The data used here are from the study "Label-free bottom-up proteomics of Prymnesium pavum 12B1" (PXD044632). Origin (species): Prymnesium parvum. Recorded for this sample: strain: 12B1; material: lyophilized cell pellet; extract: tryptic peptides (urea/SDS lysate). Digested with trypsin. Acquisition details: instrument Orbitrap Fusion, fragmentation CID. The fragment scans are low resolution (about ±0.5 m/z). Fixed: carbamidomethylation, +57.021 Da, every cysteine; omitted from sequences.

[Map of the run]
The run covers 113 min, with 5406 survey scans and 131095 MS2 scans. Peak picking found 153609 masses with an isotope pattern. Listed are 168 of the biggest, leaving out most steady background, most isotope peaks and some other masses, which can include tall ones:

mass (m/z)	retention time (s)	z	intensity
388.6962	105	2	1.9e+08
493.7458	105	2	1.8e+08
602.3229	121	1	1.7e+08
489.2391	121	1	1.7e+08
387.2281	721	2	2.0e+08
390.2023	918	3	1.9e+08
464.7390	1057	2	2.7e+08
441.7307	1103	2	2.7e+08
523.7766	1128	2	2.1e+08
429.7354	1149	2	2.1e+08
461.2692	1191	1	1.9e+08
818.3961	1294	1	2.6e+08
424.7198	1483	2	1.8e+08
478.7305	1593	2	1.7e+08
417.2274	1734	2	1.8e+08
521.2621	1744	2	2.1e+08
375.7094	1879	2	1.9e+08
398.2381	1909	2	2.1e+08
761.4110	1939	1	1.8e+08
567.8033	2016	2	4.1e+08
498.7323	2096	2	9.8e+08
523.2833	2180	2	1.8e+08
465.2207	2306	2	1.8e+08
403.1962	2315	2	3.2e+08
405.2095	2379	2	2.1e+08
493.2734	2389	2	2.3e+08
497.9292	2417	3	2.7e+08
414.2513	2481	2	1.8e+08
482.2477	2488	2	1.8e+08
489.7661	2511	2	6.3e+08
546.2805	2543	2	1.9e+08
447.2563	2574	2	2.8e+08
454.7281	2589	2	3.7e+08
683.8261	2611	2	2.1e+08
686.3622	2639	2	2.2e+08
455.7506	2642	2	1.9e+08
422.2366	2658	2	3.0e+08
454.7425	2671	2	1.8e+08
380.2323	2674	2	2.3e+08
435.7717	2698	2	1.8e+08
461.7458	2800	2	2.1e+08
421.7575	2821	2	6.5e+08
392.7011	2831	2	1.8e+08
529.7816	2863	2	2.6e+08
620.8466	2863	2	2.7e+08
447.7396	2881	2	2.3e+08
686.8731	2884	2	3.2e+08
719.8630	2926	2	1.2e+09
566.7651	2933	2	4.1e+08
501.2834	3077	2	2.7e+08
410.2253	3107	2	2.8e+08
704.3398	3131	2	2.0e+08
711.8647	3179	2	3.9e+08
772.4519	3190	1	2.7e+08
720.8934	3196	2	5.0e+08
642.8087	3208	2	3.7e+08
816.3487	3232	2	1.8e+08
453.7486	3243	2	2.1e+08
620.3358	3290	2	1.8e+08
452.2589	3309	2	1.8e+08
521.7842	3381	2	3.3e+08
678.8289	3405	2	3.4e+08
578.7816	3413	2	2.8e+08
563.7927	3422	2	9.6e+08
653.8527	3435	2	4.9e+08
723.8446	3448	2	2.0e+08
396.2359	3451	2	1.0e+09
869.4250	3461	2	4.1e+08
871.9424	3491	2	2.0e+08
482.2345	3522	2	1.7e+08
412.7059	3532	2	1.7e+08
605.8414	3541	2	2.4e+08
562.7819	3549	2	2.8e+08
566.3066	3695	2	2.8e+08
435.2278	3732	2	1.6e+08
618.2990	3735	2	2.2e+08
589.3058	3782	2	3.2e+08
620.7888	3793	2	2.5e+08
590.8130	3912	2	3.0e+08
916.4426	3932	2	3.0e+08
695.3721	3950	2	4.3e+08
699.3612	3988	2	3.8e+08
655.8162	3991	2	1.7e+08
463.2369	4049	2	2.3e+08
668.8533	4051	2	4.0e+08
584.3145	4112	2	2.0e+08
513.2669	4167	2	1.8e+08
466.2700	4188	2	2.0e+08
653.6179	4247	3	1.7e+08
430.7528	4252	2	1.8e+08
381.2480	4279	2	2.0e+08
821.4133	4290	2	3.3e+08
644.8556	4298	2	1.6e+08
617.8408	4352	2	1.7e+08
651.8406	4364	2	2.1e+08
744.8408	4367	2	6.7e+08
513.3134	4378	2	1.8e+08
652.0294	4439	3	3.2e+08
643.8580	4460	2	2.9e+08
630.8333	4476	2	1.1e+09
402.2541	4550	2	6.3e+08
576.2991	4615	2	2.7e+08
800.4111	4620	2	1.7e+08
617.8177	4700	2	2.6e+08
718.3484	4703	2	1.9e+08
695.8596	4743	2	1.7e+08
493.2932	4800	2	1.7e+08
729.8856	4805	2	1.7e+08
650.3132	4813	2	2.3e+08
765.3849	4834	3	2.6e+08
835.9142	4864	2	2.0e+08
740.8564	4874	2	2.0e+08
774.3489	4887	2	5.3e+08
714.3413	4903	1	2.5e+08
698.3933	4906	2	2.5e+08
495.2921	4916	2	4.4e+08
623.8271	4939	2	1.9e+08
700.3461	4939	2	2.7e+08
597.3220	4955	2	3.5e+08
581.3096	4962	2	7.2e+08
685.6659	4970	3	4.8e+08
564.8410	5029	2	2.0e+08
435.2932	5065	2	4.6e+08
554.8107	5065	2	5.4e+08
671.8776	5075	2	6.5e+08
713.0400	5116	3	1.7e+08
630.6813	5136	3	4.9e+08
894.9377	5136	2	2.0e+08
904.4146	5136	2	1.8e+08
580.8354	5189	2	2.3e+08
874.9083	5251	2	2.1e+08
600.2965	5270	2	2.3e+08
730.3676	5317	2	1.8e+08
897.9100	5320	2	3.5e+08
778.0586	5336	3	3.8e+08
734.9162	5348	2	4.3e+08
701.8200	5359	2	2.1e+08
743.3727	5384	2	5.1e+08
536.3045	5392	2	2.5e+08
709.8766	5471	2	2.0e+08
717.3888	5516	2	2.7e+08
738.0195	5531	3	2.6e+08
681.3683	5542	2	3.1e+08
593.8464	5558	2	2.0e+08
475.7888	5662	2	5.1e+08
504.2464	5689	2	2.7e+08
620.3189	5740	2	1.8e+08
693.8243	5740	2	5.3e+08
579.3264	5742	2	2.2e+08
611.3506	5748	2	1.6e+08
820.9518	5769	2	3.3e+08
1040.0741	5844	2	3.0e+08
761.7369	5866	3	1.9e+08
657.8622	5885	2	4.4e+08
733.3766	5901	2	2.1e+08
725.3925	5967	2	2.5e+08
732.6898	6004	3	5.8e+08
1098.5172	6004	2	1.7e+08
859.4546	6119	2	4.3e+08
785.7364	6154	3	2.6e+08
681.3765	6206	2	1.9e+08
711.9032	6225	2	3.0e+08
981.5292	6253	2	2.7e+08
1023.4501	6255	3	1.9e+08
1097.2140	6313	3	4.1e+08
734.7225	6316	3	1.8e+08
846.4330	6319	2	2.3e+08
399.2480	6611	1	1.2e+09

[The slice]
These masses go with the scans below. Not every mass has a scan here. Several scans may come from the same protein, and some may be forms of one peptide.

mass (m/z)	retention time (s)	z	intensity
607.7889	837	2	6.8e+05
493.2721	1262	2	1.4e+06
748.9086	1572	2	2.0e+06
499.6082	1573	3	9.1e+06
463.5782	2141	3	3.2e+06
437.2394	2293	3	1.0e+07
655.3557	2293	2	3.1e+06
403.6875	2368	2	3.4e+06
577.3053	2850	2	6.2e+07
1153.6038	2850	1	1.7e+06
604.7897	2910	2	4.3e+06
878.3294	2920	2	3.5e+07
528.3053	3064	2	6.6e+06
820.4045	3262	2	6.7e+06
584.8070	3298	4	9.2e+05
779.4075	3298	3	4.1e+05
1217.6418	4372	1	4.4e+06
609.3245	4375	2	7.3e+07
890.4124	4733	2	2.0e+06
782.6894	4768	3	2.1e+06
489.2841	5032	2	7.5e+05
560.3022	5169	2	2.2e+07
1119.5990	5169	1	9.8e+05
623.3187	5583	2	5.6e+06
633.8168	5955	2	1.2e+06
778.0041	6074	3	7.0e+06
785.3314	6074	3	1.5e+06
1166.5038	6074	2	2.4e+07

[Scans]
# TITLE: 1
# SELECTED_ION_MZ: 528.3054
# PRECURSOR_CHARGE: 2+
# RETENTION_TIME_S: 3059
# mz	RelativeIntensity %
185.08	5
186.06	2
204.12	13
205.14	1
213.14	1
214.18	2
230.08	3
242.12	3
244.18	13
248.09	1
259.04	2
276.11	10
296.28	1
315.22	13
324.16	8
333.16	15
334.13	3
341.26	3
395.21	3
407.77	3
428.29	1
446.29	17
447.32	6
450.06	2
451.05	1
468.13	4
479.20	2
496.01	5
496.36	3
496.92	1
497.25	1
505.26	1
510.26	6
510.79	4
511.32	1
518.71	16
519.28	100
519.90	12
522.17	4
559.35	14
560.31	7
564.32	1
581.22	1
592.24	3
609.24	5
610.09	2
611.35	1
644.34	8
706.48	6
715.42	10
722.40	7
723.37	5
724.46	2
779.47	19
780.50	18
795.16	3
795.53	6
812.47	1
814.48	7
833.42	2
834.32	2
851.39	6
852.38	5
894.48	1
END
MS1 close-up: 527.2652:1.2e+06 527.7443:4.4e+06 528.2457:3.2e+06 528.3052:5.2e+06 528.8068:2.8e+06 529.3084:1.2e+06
Potential peptides:
1. QLVADTIAPK (confidence 0.99)
From: TauD/TfdA-like domain-containing protein (AB1Y20_019247, A0AB34JVA2)
Assignments: 242.12 b2, 244.18 y2, 315.22 y3, 324.16 b3-NH3, 341.26 b3, 395.21 b4-NH3, 407.77 y8++, 428.29 y4, 510.26 b5-NH3, 519.28 prec-H2O++, 644.34 y6, 715.42 y7, 795.53 b8-NH3, 812.47 b8, 814.48 y8

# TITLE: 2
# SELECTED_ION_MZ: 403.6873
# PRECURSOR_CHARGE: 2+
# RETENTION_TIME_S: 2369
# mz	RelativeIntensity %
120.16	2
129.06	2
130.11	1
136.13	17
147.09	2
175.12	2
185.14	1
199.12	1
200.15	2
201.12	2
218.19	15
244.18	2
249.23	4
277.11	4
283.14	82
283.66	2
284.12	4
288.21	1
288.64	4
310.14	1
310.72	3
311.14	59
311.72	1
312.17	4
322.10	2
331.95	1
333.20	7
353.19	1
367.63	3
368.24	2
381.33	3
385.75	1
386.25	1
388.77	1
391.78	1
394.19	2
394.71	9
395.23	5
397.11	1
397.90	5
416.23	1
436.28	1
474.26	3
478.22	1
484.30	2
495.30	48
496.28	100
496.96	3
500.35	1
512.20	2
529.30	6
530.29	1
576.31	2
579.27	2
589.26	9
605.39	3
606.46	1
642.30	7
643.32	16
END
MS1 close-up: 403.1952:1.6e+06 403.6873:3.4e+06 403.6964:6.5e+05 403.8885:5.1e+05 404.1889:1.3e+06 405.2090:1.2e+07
Potential peptides: unknown

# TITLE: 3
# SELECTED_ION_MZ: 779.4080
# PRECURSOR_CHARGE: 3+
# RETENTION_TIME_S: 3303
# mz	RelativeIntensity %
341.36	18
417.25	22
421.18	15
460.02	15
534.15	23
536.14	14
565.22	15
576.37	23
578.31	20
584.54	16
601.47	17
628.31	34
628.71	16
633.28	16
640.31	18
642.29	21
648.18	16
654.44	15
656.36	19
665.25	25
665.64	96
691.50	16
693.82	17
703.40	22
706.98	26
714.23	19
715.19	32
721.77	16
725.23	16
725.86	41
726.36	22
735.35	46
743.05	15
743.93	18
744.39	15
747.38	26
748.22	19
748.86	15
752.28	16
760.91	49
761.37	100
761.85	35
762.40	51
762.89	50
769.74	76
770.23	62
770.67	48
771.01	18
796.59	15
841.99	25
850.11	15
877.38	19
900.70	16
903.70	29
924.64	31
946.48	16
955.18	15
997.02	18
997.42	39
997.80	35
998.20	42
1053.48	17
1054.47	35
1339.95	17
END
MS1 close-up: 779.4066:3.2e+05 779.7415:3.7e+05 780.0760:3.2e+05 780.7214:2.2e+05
Potential peptides:
1. ASVTSHAGPSTSAEEGAVLRPIAK (confidence 0.90)
From: Uncharacterized protein (AB1Y20_012465, A0AB34IHY6)
Assignments: 565.22 b6-H2O, 584.54 y5, 633.28 b14-H2O++, 642.29 b14++, 654.44 b7, 693.82 y21+++, 706.98 b15++, 721.77 y14++, 726.36 b16-H2O++, 735.35 b16++, 796.59 y7, 841.99 y17++, 924.64 y9, 955.18 b20++, 1053.48 y10

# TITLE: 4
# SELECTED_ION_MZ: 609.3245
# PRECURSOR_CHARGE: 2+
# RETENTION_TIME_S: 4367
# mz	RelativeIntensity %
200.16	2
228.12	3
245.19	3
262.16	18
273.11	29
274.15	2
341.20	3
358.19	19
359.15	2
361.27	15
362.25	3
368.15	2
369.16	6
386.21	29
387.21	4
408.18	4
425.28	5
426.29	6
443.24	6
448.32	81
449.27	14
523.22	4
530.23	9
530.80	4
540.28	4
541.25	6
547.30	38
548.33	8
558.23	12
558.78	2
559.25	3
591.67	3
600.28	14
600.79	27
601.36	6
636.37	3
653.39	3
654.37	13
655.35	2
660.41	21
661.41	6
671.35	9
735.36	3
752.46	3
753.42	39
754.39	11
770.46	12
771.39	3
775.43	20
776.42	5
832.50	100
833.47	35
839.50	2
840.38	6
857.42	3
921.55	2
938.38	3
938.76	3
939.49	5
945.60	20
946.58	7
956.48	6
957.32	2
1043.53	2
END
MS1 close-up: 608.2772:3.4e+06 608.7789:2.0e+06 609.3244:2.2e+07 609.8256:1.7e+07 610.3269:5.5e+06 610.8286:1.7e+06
Potential peptides:
1. TGNLGDLVSVSR (confidence 0.99)
From: Large ribosomal subunit protein eL22 (AB1Y20_017734, A0AB34JNE2)
Assignments: 262.16 y2, 273.11 b3, 358.19 a4, 361.27 y3, 362.25 y3 isotope, 368.15 b4-H2O, 369.16 b4-NH3, 386.21 b4, 387.21 b4 isotope, 425.28 b5-H2O, 426.29 b5-NH3, 443.24 b5, 448.32 y4, 449.27 y4 isotope, 540.28 b6-H2O, 541.25 b6-NH3, 547.30 y5, 548.33 y5 isotope, 558.23 b6, 600.28 prec-H2O++, 653.39 b7-H2O, 654.37 b7-NH3, 655.35 b7-NH3 isotope, 660.41 y6, 661.41 y6 isotope, 671.35 b7, 752.46 b8-H2O, 753.42 b8-NH3, 754.39 b8-NH3 isotope, 770.46 b8, 771.39 b8 isotope, 775.43 y7, 776.42 y7 isotope, 832.50 y8, 833.47 y8 isotope, 839.50 b9-H2O, 840.38 b9-NH3, 857.42 b9, 939.49 b10-NH3, 945.60 y9, 946.58 y9 isotope, 956.48 b10, 957.32 b10 isotope, 1043.53 b11

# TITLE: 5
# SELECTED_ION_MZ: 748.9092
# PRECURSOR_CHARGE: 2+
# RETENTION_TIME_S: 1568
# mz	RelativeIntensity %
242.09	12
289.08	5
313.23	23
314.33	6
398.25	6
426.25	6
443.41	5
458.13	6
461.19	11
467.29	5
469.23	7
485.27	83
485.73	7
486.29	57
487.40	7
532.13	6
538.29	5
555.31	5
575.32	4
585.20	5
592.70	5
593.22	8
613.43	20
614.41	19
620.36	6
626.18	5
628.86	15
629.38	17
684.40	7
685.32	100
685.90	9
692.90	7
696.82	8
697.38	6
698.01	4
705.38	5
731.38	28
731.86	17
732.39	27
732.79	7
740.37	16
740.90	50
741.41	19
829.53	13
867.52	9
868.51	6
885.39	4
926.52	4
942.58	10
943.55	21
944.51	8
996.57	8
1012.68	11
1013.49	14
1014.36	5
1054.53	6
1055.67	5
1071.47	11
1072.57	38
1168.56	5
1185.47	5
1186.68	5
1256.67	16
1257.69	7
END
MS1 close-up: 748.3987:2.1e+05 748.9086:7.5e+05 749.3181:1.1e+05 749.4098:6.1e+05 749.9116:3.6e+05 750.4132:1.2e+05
Potential peptides:
1. LQAIENSQKPVNR (confidence 0.99)
From: TauD/TfdA-like domain-containing protein (AB1Y20_019247, A0AB34JVA2)
Assignments: 242.09 b2, 289.08 y2, 313.23 b3, 398.25 a4, 426.25 b4, 467.29 y4-H2O, 485.27 y4, 538.29 b5-NH3, 555.31 b5, 613.43 y5, 741.41 y6, 867.52 b8-NH3, 868.51 b8-NH3 isotope, 942.58 y8, 1012.68 b9, 1054.53 y9-NH3, 1055.67 y9-NH3 isotope, 1071.47 y9

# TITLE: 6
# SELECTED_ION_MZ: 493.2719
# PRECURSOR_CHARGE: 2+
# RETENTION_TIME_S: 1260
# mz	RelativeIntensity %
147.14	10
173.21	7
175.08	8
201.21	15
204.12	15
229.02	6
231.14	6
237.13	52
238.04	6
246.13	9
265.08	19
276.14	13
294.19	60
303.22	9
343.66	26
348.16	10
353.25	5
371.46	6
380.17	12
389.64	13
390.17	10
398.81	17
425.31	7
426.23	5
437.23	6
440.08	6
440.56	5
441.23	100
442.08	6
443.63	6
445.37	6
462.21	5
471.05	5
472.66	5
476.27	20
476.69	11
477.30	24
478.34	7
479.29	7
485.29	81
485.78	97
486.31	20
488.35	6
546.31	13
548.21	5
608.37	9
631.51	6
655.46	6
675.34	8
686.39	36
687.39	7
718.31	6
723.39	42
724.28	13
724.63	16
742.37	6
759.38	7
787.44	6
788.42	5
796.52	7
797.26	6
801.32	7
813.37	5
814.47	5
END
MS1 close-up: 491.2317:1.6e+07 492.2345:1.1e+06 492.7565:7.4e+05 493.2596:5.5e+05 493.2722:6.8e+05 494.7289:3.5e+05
Potential peptides: none found

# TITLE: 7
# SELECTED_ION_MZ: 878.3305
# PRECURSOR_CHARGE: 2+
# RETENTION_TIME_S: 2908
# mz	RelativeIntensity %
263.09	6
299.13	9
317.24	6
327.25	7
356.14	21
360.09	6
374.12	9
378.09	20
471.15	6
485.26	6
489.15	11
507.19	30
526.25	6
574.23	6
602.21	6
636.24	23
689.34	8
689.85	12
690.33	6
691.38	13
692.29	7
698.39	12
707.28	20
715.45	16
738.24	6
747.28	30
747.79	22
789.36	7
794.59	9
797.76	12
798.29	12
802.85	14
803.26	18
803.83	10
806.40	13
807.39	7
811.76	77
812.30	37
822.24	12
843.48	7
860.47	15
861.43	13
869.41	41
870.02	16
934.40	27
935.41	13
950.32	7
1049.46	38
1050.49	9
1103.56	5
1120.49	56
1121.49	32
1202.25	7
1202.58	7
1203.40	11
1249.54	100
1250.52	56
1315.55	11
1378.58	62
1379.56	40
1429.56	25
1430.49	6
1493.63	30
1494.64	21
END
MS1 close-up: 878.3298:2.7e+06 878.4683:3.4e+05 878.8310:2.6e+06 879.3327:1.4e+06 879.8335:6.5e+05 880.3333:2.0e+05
Potential peptides:
1. YYNIHDQDAEEDED (confidence 0.99)
From: Large ribosomal subunit protein eL22 (AB1Y20_017734, A0AB34JNE2)
Assignments: 263.09 y2, 299.13 a2, 327.25 b2, 360.09 y3-H2O, 378.09 y3, 489.15 y4-H2O, 507.19 y4, 526.25 a4, 636.24 y5, 689.34 y6-H2O, 689.85 b11++, 691.38 b5, 692.29 b5 isotope, 707.28 y6, 715.45 y12++, 747.28 b12++, 789.36 b6-NH3, 806.40 b6, 807.39 b6 isotope, 811.76 b13++, 822.24 y7, 869.41 prec-H2O++, 934.40 b7, 935.41 b7 isotope, 950.32 y8, 1049.46 b8, 1050.49 b8 isotope, 1103.56 b9-NH3, 1120.49 b9, 1121.49 b9 isotope, 1202.58 y10, 1249.54 b10, 1250.52 b10 isotope, 1315.55 y11, 1378.58 b11, 1379.56 b11 isotope, 1429.56 y12, 1430.49 y12 isotope, 1493.63 b12, 1494.64 b12 isotope

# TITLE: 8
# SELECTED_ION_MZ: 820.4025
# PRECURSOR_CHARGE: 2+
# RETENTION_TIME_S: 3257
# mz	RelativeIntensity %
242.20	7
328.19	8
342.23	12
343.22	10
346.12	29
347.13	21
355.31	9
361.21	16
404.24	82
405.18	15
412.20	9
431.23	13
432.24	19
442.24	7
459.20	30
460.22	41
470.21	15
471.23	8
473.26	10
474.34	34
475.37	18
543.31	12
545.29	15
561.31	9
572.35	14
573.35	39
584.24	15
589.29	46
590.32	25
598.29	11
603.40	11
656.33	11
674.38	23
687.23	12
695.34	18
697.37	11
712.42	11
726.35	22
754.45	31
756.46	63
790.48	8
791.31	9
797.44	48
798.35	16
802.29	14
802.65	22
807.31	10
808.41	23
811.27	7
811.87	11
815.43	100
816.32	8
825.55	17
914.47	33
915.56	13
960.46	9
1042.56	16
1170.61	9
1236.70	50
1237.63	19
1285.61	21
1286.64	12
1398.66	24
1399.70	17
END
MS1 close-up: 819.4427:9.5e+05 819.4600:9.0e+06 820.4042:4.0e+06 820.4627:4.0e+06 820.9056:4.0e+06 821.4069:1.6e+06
Potential peptides:
1. IQIDQQVPEGQPCK (confidence 0.99)
From: WW domain-containing protein (AB1Y20_014088, A0AB34IHF2)
Assignments: 242.20 b2, 355.31 b3, 404.24 y3, 405.18 y3 isotope, 442.24 a4, 470.21 b4, 572.35 y5-NH3, 589.29 y5, 598.29 b5, 726.35 b6, 808.41 b7-NH3, 811.27 prec-H2O++, 815.43 y7, 816.32 y7 isotope, 825.55 b7, 914.47 y8, 915.56 y8 isotope, 1042.56 y9, 1170.61 y10, 1236.70 b11, 1237.63 b11 isotope, 1285.61 y11, 1286.64 y11 isotope, 1398.66 y12, 1399.70 y12 isotope

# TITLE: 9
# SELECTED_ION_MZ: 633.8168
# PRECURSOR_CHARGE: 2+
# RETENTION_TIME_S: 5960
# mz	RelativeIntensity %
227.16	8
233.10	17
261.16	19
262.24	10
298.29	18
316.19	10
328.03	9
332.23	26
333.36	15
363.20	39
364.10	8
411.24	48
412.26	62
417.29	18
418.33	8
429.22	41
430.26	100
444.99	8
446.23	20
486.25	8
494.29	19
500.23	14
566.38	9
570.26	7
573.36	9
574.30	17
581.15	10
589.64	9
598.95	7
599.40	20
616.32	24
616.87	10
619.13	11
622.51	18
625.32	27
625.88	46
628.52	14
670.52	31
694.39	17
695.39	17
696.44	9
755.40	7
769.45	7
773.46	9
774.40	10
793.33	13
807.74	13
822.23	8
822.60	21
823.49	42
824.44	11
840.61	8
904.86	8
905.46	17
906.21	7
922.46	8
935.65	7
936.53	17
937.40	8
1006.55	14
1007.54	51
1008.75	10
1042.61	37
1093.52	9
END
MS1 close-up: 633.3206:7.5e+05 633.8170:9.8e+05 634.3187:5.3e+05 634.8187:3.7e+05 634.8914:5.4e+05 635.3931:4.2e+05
Potential peptides:
1. LFALQEAMGMR (confidence 0.99)
From: Vta1/callose synthase N-terminal domain-containing protein (AB1Y20_008041, A0AB34IT26)
Assignments: 261.16 b2, 332.23 b3, 363.20 y3, 364.10 y3 isotope, 417.29 a4, 494.29 y4, 573.36 b5, 694.39 y6, 755.40 b7-H2O, 773.46 b7, 935.65 y8, 1006.55 y9

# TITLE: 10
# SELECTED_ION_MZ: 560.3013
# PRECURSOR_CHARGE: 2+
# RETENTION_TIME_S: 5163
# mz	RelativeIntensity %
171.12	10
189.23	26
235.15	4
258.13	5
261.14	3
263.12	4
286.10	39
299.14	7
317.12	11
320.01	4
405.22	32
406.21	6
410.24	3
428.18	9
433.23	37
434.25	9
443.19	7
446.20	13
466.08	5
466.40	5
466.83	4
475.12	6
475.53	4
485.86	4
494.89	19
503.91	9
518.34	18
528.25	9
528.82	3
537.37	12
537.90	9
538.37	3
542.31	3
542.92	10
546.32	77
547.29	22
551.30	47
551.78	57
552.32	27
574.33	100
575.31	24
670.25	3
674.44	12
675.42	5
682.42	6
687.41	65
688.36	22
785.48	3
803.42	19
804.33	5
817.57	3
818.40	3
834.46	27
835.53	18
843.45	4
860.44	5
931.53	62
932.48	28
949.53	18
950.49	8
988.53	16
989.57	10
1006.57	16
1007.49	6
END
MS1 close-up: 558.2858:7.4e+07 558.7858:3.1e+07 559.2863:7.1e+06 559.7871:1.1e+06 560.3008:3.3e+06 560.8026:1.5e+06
Potential peptides:
1. LGDFLKEQGI (confidence 0.99)
From: Profilin (AB1Y20_007993, A0AB34IWH8)
Assignments: 171.12 b2, 189.23 y2, 258.13 a3, 286.10 b3, 299.14 y3-H2O, 317.12 y3, 405.22 a4, 428.18 y4-H2O, 433.23 b4, 434.25 b4 isotope, 446.20 y4, 494.89 b9++ or y9-H2O++, 503.91 y9++, 518.34 a5, 528.25 b5-H2O, 546.32 b5, 547.29 b5 isotope, 551.78 prec-H2O++, 574.33 y5, 575.31 y5 isotope, 674.44 b6, 675.42 b6 isotope, 687.41 y6, 688.36 y6 isotope, 785.48 b7-H2O, 803.42 b7, 804.33 b7 isotope, 834.46 y7, 835.53 y7 isotope, 931.53 b8, 949.53 y8, 950.49 y8 isotope, 988.53 b9, 989.57 b9 isotope, 1006.57 y9, 1007.49 y9 isotope

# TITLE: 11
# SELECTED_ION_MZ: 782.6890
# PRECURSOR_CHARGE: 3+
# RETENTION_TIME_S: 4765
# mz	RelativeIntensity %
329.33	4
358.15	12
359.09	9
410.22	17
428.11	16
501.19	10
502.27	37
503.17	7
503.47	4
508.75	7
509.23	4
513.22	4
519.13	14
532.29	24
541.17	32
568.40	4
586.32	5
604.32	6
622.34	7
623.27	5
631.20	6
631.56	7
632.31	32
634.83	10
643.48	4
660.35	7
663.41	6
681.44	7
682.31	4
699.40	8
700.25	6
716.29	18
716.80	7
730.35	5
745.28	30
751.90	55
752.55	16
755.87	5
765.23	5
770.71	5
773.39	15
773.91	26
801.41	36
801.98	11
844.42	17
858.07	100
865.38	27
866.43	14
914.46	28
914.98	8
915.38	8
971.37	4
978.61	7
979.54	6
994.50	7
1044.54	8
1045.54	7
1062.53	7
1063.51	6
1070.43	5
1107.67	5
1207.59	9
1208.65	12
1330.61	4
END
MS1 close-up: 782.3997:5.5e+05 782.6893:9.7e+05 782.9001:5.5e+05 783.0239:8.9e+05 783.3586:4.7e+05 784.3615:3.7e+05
Potential peptides:
1. CN(-nh3)TCILVAYHDDKIQPGACK (confidence 0.90)
From: Profilin (AB1Y20_007993, A0AB34IWH8)
Assignments: 501.19 b4-H2O, 508.75 y9++, 519.13 b4, 532.29 y5, 632.31 b5, 634.83 y11++, 660.35 y6, 716.29 y12++, 745.28 b6, 751.90 y13++, 773.39 y7, 801.41 y14++, 844.42 b7, 858.07 y15++, 914.46 y16++, 994.50 y17++, 1330.61 b11

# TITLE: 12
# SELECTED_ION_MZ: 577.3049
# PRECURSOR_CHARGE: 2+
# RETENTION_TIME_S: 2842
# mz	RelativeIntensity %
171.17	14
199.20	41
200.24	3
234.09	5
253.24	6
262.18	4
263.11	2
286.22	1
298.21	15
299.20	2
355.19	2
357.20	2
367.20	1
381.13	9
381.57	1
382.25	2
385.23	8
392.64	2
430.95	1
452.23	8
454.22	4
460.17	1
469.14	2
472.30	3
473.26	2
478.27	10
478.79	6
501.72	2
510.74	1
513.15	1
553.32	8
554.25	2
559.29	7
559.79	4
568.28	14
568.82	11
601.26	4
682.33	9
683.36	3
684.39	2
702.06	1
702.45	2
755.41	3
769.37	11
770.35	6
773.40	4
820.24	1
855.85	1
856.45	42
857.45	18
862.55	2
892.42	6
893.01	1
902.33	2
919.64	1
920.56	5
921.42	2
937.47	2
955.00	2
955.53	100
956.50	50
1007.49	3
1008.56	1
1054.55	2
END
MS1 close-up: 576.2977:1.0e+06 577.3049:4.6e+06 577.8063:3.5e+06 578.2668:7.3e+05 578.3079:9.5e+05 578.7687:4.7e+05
Potential peptides:
1. VVVSSETAFSK (confidence 0.99)
From: Large ribosomal subunit protein eL22 (AB1Y20_017734, A0AB34JNE2)
Assignments: 171.17 a2, 199.20 b2, 234.09 y2, 298.21 b3, 381.13 y3, 385.23 b4, 452.23 y4, 454.22 b5-H2O, 472.30 b5, 478.27 y9++, 553.32 y5, 554.25 y5 isotope, 568.28 prec-H2O++, 601.26 b6, 682.33 y6, 683.36 y6 isotope, 755.41 b8-H2O, 769.37 y7, 770.35 y7 isotope, 773.40 b8, 856.45 y8, 857.45 y8 isotope, 892.42 a9, 920.56 b9, 921.42 b9 isotope, 937.47 y9-H2O, 955.53 y9, 956.50 y9 isotope, 1007.49 b10, 1008.56 b10 isotope, 1054.55 y10

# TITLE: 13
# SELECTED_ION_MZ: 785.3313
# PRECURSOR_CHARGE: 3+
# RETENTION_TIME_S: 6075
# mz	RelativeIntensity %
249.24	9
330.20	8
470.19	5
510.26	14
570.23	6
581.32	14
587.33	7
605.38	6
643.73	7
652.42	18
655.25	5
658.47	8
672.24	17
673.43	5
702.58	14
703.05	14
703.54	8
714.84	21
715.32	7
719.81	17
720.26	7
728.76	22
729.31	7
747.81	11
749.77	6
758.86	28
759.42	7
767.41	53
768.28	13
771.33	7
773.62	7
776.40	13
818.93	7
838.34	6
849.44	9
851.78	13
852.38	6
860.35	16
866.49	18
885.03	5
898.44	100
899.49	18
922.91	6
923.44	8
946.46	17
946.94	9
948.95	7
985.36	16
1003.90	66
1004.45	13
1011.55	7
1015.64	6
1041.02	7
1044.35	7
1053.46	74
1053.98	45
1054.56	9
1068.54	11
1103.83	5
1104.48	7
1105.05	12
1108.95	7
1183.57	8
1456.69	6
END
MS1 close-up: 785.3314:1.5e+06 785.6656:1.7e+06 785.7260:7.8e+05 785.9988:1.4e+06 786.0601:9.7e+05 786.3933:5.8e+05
Potential peptides:
1. FTVDCSQPVDDGIMDAASFEK with a sodium ion in place of a proton (+21.982 Da) (unlocalised) (confidence 0.90)
From: Large ribosomal subunit protein eL22 (AB1Y20_017734, A0AB34JNE2)
Assignments: 249.24 b2, 330.20 b3-H2O, 510.26 y4, 581.32 y5, 643.73 b11++, 652.42 y6, 672.24 b12++, 719.81 b13-H2O++, 728.76 b13++, 758.86 y14++, 767.41 y7, 768.28 y7 isotope, 838.34 b7, 851.78 b15++, 866.49 y16++, 898.44 y8, 899.49 y8 isotope, 922.91 b17++, 946.46 y17++, 1003.90 y18++, 1011.55 y9, 1053.46 y19++, 1068.54 y10, 1183.57 y11, 1456.69 b13

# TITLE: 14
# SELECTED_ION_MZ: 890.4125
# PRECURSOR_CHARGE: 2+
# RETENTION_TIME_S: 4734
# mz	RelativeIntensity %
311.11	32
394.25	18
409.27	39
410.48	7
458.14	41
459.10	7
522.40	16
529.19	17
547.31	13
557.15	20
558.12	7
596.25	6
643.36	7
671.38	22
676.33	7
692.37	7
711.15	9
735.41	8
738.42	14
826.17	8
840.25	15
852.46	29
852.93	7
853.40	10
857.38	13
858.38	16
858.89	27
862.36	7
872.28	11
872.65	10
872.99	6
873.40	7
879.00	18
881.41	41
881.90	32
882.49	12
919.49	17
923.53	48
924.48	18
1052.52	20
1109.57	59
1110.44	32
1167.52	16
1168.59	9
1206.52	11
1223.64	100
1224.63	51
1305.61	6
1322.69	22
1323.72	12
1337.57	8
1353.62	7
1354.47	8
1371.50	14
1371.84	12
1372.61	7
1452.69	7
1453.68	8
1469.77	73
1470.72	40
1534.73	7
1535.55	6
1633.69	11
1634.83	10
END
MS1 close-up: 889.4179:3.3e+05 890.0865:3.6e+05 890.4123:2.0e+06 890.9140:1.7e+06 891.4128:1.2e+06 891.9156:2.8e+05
Potential peptides:
1. YM(ox)FVNGEANSEIYVK (confidence 0.99)
From: Profilin (AB1Y20_007993, A0AB34IWH8)
Assignments: 311.11 b2, 409.27 y3, 458.14 b3, 459.10 b3 isotope, 522.40 y4, 529.19 a4, 557.15 b4, 558.12 b4 isotope, 643.36 a5, 671.38 b5, 735.41 y13++, 738.42 y6, 840.25 b7-NH3, 852.46 y7, 857.38 b7, 881.41 prec-H2O++, 923.53 y8, 924.48 y8 isotope, 1052.52 y9, 1109.57 y10, 1110.44 y10 isotope, 1206.52 y11-NH3, 1223.64 y11, 1224.63 y11 isotope, 1305.61 y12-NH3, 1322.69 y12, 1323.72 y12 isotope, 1353.62 b12-H2O, 1371.50 b12, 1452.69 y13-NH3, 1453.68 y13-NH3 isotope, 1469.77 y13, 1470.72 y13 isotope, 1534.73 b13, 1535.55 b13 isotope, 1633.69 b14, 1634.83 b14 isotope

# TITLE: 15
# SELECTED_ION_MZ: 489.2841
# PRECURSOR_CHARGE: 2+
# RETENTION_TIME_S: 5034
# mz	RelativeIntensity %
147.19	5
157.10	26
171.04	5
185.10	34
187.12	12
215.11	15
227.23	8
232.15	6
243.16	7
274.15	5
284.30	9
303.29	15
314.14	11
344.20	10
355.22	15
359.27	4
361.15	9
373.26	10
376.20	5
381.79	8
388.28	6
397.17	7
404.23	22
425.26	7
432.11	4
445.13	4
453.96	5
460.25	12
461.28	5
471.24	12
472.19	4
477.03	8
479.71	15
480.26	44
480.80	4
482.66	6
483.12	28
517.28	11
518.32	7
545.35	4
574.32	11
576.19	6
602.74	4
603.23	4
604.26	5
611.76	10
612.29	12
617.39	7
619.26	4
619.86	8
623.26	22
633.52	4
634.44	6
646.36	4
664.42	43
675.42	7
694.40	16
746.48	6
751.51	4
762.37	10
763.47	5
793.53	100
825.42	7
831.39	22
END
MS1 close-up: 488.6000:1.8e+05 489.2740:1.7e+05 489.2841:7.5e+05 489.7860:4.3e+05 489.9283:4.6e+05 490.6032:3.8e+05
Potential peptides:
1. ALEFLTGVK (confidence 0.99)
From: BSD domain-containing protein (AB1Y20_019622, A0AB34JWF8)
Assignments: 147.19 y1, 157.10 a2, 185.10 b2, 303.29 y3, 314.14 b3, 397.17 y7++, 404.23 y4, 480.26 prec-H2O++, 517.28 y5, 574.32 b5, 646.36 y6-H2O, 664.42 y6, 675.42 b6, 793.53 y7, 831.39 b8

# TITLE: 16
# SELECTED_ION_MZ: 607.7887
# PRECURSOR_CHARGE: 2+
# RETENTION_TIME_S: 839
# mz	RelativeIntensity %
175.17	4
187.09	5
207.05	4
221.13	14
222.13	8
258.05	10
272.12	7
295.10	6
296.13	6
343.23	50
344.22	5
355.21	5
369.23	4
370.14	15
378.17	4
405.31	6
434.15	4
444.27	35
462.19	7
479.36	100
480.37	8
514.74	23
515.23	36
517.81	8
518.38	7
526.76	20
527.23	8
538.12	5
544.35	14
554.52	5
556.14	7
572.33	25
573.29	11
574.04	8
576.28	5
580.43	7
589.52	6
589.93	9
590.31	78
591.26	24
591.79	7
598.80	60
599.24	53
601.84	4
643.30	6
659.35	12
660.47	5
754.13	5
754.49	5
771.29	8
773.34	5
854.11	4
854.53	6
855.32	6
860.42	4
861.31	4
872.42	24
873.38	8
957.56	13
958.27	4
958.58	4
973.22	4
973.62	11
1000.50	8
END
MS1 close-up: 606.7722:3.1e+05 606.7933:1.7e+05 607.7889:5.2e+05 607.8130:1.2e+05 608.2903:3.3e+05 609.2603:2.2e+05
Potential peptides:
1. ADAPSNSGATPAR (confidence 0.99)
From: Uncharacterized protein (AB1Y20_012465, A0AB34IHY6)
Assignments: 175.17 y1, 187.09 b2, 258.05 b3, 343.23 y3, 355.21 b4, 444.27 y4, 479.36 y10++, 514.74 y11++, 515.23 y5, 556.14 b6, 572.33 y6, 573.29 y6 isotope, 598.80 prec-H2O++, 643.30 b7, 659.35 y7, 660.47 y7 isotope, 771.29 b9, 773.34 y8, 860.42 y9, 872.42 b10, 873.38 b10 isotope, 957.56 y10

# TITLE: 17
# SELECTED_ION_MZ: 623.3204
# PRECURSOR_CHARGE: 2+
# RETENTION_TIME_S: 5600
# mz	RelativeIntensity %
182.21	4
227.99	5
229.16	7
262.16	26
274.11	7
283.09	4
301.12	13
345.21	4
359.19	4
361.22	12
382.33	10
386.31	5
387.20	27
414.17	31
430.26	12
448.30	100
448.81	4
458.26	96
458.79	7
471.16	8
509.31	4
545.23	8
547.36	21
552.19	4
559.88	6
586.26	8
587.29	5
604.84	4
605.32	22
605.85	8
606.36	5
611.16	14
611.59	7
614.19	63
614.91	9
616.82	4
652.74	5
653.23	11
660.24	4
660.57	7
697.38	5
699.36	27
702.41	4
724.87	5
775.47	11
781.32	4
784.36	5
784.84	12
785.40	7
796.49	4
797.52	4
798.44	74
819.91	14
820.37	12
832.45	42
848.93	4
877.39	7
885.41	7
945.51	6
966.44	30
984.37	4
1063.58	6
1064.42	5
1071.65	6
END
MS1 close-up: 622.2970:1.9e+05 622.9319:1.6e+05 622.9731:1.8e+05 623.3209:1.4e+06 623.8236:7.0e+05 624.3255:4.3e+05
Against scan 4, this peptide measures about 27.99 Da heavier. Recurring here: that scan's y2, y3, y4, y5, y7, y8 and y9. Moved by the same mass: that scan's b3 to 301.12, b4 to 414.17, b5 to 471.16, b6 to 586.26, b7 to 699.36.
Potential peptides:
1. (fo)-TGNLGDLVSVSR (confidence 0.90)
From: Large ribosomal subunit protein eL22 (AB1Y20_017734, A0AB34JNE2)
Assignments: 262.16 y2, 283.09 b3-H2O, 301.12 b3, 361.22 y3, 386.31 a4, 414.17 b4, 430.26 y4-H2O, 448.30 y4, 471.16 b5, 547.36 y5, 586.26 b6, 614.19 prec-H2O++, 699.36 b7, 775.47 y7, 781.32 b8-NH3, 798.44 b8, 832.45 y8, 885.41 b9, 945.51 y9, 966.44 b10-H2O, 984.37 b10, 1071.65 b11

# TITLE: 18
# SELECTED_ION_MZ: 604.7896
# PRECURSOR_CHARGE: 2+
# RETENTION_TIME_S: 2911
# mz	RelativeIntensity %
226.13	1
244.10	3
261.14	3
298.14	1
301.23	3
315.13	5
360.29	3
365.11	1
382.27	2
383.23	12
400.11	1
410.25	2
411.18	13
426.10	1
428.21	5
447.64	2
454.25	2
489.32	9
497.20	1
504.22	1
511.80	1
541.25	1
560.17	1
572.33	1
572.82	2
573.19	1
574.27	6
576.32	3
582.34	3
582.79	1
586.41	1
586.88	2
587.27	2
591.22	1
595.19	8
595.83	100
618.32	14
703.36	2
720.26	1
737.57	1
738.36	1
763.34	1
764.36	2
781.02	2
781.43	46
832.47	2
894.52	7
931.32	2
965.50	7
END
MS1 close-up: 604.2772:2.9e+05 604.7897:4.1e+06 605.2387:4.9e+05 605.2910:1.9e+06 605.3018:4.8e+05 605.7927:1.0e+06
Potential peptides:
1. QDAIYEEVNK (confidence 0.99)
From: TauD/TfdA-like domain-containing protein (AB1Y20_019247, A0AB34JVA2)
Assignments: 261.14 y2, 315.13 b3, 360.29 y3, 411.18 b4-NH3, 428.21 b4, 489.32 y4, 574.27 b5-NH3, 595.83 prec-H2O++, 618.32 y5, 703.36 b6-NH3, 764.36 y6-NH3, 781.43 y6, 894.52 y7, 965.50 y8

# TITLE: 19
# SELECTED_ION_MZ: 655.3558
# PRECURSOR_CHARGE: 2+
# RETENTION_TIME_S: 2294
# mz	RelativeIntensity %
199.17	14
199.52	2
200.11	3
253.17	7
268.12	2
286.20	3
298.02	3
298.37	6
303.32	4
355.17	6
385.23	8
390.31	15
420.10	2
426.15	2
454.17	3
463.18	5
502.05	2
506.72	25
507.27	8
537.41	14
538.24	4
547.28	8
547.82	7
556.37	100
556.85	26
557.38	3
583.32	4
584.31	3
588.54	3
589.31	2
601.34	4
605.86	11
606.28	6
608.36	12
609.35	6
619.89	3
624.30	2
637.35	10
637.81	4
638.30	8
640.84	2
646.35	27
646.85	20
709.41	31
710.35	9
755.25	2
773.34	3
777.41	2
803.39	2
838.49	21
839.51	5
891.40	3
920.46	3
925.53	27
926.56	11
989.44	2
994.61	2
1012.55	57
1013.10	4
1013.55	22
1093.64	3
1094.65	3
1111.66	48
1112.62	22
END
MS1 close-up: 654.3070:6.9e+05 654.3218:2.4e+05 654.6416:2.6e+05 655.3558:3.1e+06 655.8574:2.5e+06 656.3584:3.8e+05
Relative to scan 12, this peptide measures about 156.10 Da heavier. Shared peaks include scan 12's b2, b3, b4, b6, b8 and b9. Moved by the same mass: scan 12's y2 to 390.31 (y3 here), y3 to 537.41 (y4 here), y4 to 608.36 (y5 here), y5 to 709.41 (y6 here), y6 to 838.49 (y7 here).
Potential peptides:
1. VVVSSETAFSKR (confidence 0.99)
From: Large ribosomal subunit protein eL22 (AB1Y20_017734, A0AB34JNE2)
Assignments: 199.17 b2, 286.20 y2-NH3, 298.37 b3, 303.32 y2, 385.23 b4, 390.31 y3, 506.72 y9++, 537.41 y4, 538.24 y4 isotope, 556.37 y10++, 583.32 b6-H2O, 601.34 b6, 605.86 y11++, 608.36 y5, 609.35 y5 isotope, 646.35 prec-H2O++, 709.41 y6, 710.35 y6 isotope, 773.34 b8, 838.49 y7, 839.51 y7 isotope, 920.46 b9, 925.53 y8, 926.56 y8 isotope, 989.44 b10-H2O, 994.61 y9-H2O, 1012.55 y9, 1093.64 y10-H2O, 1111.66 y10, 1112.62 y10 isotope

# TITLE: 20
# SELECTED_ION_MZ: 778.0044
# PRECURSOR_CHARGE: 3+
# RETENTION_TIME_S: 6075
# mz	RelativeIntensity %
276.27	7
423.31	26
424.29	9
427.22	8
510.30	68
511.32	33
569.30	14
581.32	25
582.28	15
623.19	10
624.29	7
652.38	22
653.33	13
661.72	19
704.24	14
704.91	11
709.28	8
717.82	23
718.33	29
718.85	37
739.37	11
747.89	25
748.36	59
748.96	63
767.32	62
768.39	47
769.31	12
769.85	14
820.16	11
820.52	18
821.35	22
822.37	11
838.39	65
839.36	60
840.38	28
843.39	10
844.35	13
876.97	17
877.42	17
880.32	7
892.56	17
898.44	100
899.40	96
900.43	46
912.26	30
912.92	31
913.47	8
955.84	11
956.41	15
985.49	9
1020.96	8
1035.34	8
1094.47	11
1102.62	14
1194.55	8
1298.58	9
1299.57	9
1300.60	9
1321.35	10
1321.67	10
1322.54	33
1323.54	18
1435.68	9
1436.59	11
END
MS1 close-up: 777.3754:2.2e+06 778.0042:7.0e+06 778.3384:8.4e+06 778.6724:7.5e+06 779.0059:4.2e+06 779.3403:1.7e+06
Compared with scan 13, the neutral mass is about 21.98 Da lighter. Shared peaks include that scan's b7, y4, y5, y6, y7 and y8. Shifted by that mass, divided by the ion's charge: that scan's b13++ to 717.82, b17++ to 912.26, y14++ to 747.89.
Potential peptides:
1. FTVDCSQPVDDGIMDAASFEK (confidence 0.99)
From: Large ribosomal subunit protein eL22 (AB1Y20_017734, A0AB34JNE2)
Assignments: 276.27 y2, 423.31 y3, 424.29 y3 isotope, 510.30 y4, 581.32 y5, 623.19 b5, 652.38 y6, 717.82 b13++, 747.89 y14++, 767.32 y7, 821.35 b7-NH3, 822.37 b7-NH3 isotope, 838.39 b7, 880.32 y8-H2O, 898.44 y8, 912.26 b17++, 1298.58 y12, 1321.67 b12

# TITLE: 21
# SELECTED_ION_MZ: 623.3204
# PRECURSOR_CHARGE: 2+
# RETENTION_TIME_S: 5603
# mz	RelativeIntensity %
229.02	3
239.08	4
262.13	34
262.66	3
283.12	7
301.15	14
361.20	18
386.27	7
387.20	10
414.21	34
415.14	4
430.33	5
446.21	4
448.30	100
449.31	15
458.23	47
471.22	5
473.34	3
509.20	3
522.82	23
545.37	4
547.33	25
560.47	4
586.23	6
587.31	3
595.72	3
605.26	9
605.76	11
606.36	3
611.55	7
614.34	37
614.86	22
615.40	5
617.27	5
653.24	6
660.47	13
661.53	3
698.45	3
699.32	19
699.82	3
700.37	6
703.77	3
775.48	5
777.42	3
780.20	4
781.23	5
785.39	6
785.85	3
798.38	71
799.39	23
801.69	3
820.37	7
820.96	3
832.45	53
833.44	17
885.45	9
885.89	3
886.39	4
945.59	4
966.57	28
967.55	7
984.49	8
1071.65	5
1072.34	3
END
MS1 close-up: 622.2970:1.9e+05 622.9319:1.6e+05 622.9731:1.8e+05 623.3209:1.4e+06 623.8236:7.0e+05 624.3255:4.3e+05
The same precursor as scan 17 and at about the same time. The peaks in common include scan 17's b11, y2, y3, y4, y5, y7, y8 and y9.
Potential peptides:
1. (fo)-TGNLGDLVSVSR (confidence 0.90)
From: Large ribosomal subunit protein eL22 (AB1Y20_017734, A0AB34JNE2)
Assignments: 262.13 y2, 283.12 b3-H2O, 301.15 b3, 361.20 y3, 386.27 a4, 414.21 b4, 415.14 b4 isotope, 430.33 y4-H2O, 448.30 y4, 449.31 y4 isotope, 471.22 b5, 473.34 y9++, 547.33 y5, 586.23 b6, 587.31 b6 isotope, 614.34 prec-H2O++, 660.47 y6, 661.53 y6 isotope, 699.32 b7, 775.48 y7, 798.38 b8, 799.39 b8 isotope, 832.45 y8, 833.44 y8 isotope, 885.45 b9, 945.59 y9, 966.57 b10-H2O, 984.49 b10, 1071.65 b11

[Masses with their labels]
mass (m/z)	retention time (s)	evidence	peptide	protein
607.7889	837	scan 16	ADAPSNSGATPAR	Uncharacterized protein (A0AB34IHY6)
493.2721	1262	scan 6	unassigned	-
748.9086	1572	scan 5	LQAIENSQKPVNR	TauD/TfdA-like domain-containing protein (A0AB34JVA2)
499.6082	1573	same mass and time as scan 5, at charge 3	LQAIENSQKPVNR	TauD/TfdA-like domain-containing protein (A0AB34JVA2)
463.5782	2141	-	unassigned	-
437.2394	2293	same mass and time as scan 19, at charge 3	VVVSSETAFSKR	Large ribosomal subunit protein eL22 (A0AB34JNE2)
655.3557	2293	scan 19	VVVSSETAFSKR	Large ribosomal subunit protein eL22 (A0AB34JNE2)
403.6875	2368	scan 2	unassigned	-
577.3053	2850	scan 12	VVVSSETAFSK	Large ribosomal subunit protein eL22 (A0AB34JNE2)
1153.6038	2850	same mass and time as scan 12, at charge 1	VVVSSETAFSK	Large ribosomal subunit protein eL22 (A0AB34JNE2)
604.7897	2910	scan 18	QDAIYEEVNK	TauD/TfdA-like domain-containing protein (A0AB34JVA2)
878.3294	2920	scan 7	YYNIHDQDAEEDED	Large ribosomal subunit protein eL22 (A0AB34JNE2)
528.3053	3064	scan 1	QLVADTIAPK	TauD/TfdA-like domain-containing protein (A0AB34JVA2)
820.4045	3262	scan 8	IQIDQQVPEGQPCK	WW domain-containing protein (A0AB34IHF2)
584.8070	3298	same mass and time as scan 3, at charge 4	ASVTSHAGPSTSAEEGAVLRPIAK	Uncharacterized protein (A0AB34IHY6)
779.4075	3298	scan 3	ASVTSHAGPSTSAEEGAVLRPIAK	Uncharacterized protein (A0AB34IHY6)
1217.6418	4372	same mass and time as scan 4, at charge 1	TGNLGDLVSVSR	Large ribosomal subunit protein eL22 (A0AB34JNE2)
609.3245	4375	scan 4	TGNLGDLVSVSR	Large ribosomal subunit protein eL22 (A0AB34JNE2)
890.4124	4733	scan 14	YM(ox)FVNGEANSEIYVK	Profilin (A0AB34IWH8)
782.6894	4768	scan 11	CN(-nh3)TCILVAYHDDKIQPGACK	Profilin (A0AB34IWH8)
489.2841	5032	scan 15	ALEFLTGVK	BSD domain-containing protein (A0AB34JWF8)
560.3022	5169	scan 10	LGDFLKEQGI	Profilin (A0AB34IWH8)
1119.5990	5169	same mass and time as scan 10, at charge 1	LGDFLKEQGI	Profilin (A0AB34IWH8)
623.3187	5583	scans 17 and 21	(fo)-TGNLGDLVSVSR	Large ribosomal subunit protein eL22 (A0AB34JNE2)
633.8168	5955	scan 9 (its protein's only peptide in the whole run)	LFALQEAMGMR	Vta1/callose synthase N-terminal domain-containing protein (A0AB34IT26) (rests on one peptide)
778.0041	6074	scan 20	FTVDCSQPVDDGIMDAASFEK	Large ribosomal subunit protein eL22 (A0AB34JNE2)
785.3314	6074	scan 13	FTVDCSQPVDDGIMDAASFEK and a sodium ion in place of a proton (+21.982 Da), position not fixed by the fragments	Large ribosomal subunit protein eL22 (A0AB34JNE2)
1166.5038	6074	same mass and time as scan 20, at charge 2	FTVDCSQPVDDGIMDAASFEK	Large ribosomal subunit protein eL22 (A0AB34JNE2)

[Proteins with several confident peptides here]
- Scans 1, 5 and 18: 3 peptides of TauD/TfdA-like domain-containing protein (AB1Y20_019247, A0AB34JVA2). These scans cover residues 168-177, 269-278 and 296-308 of its 431 residues.
- Scans 3 and 16: 2 peptides of Uncharacterized protein (AB1Y20_012465, A0AB34IHY6). These scans cover residues 135-158 and 788-800 of its 1396 residues.
- Scans 4, 7, 12, 13, 17, 19, 20 and 21: 5 peptides of Large ribosomal subunit protein eL22 (AB1Y20_017734, A0AB34JNE2). These scans cover residues 19-39, 51-62, 67-78 and 111-124 of its 124 residues.
- Scans 10, 11 and 14: 3 peptides of Profilin (AB1Y20_007993, A0AB34IWH8). These scans cover residues 68-82, 93-112 and 118-127 of its 127 residues.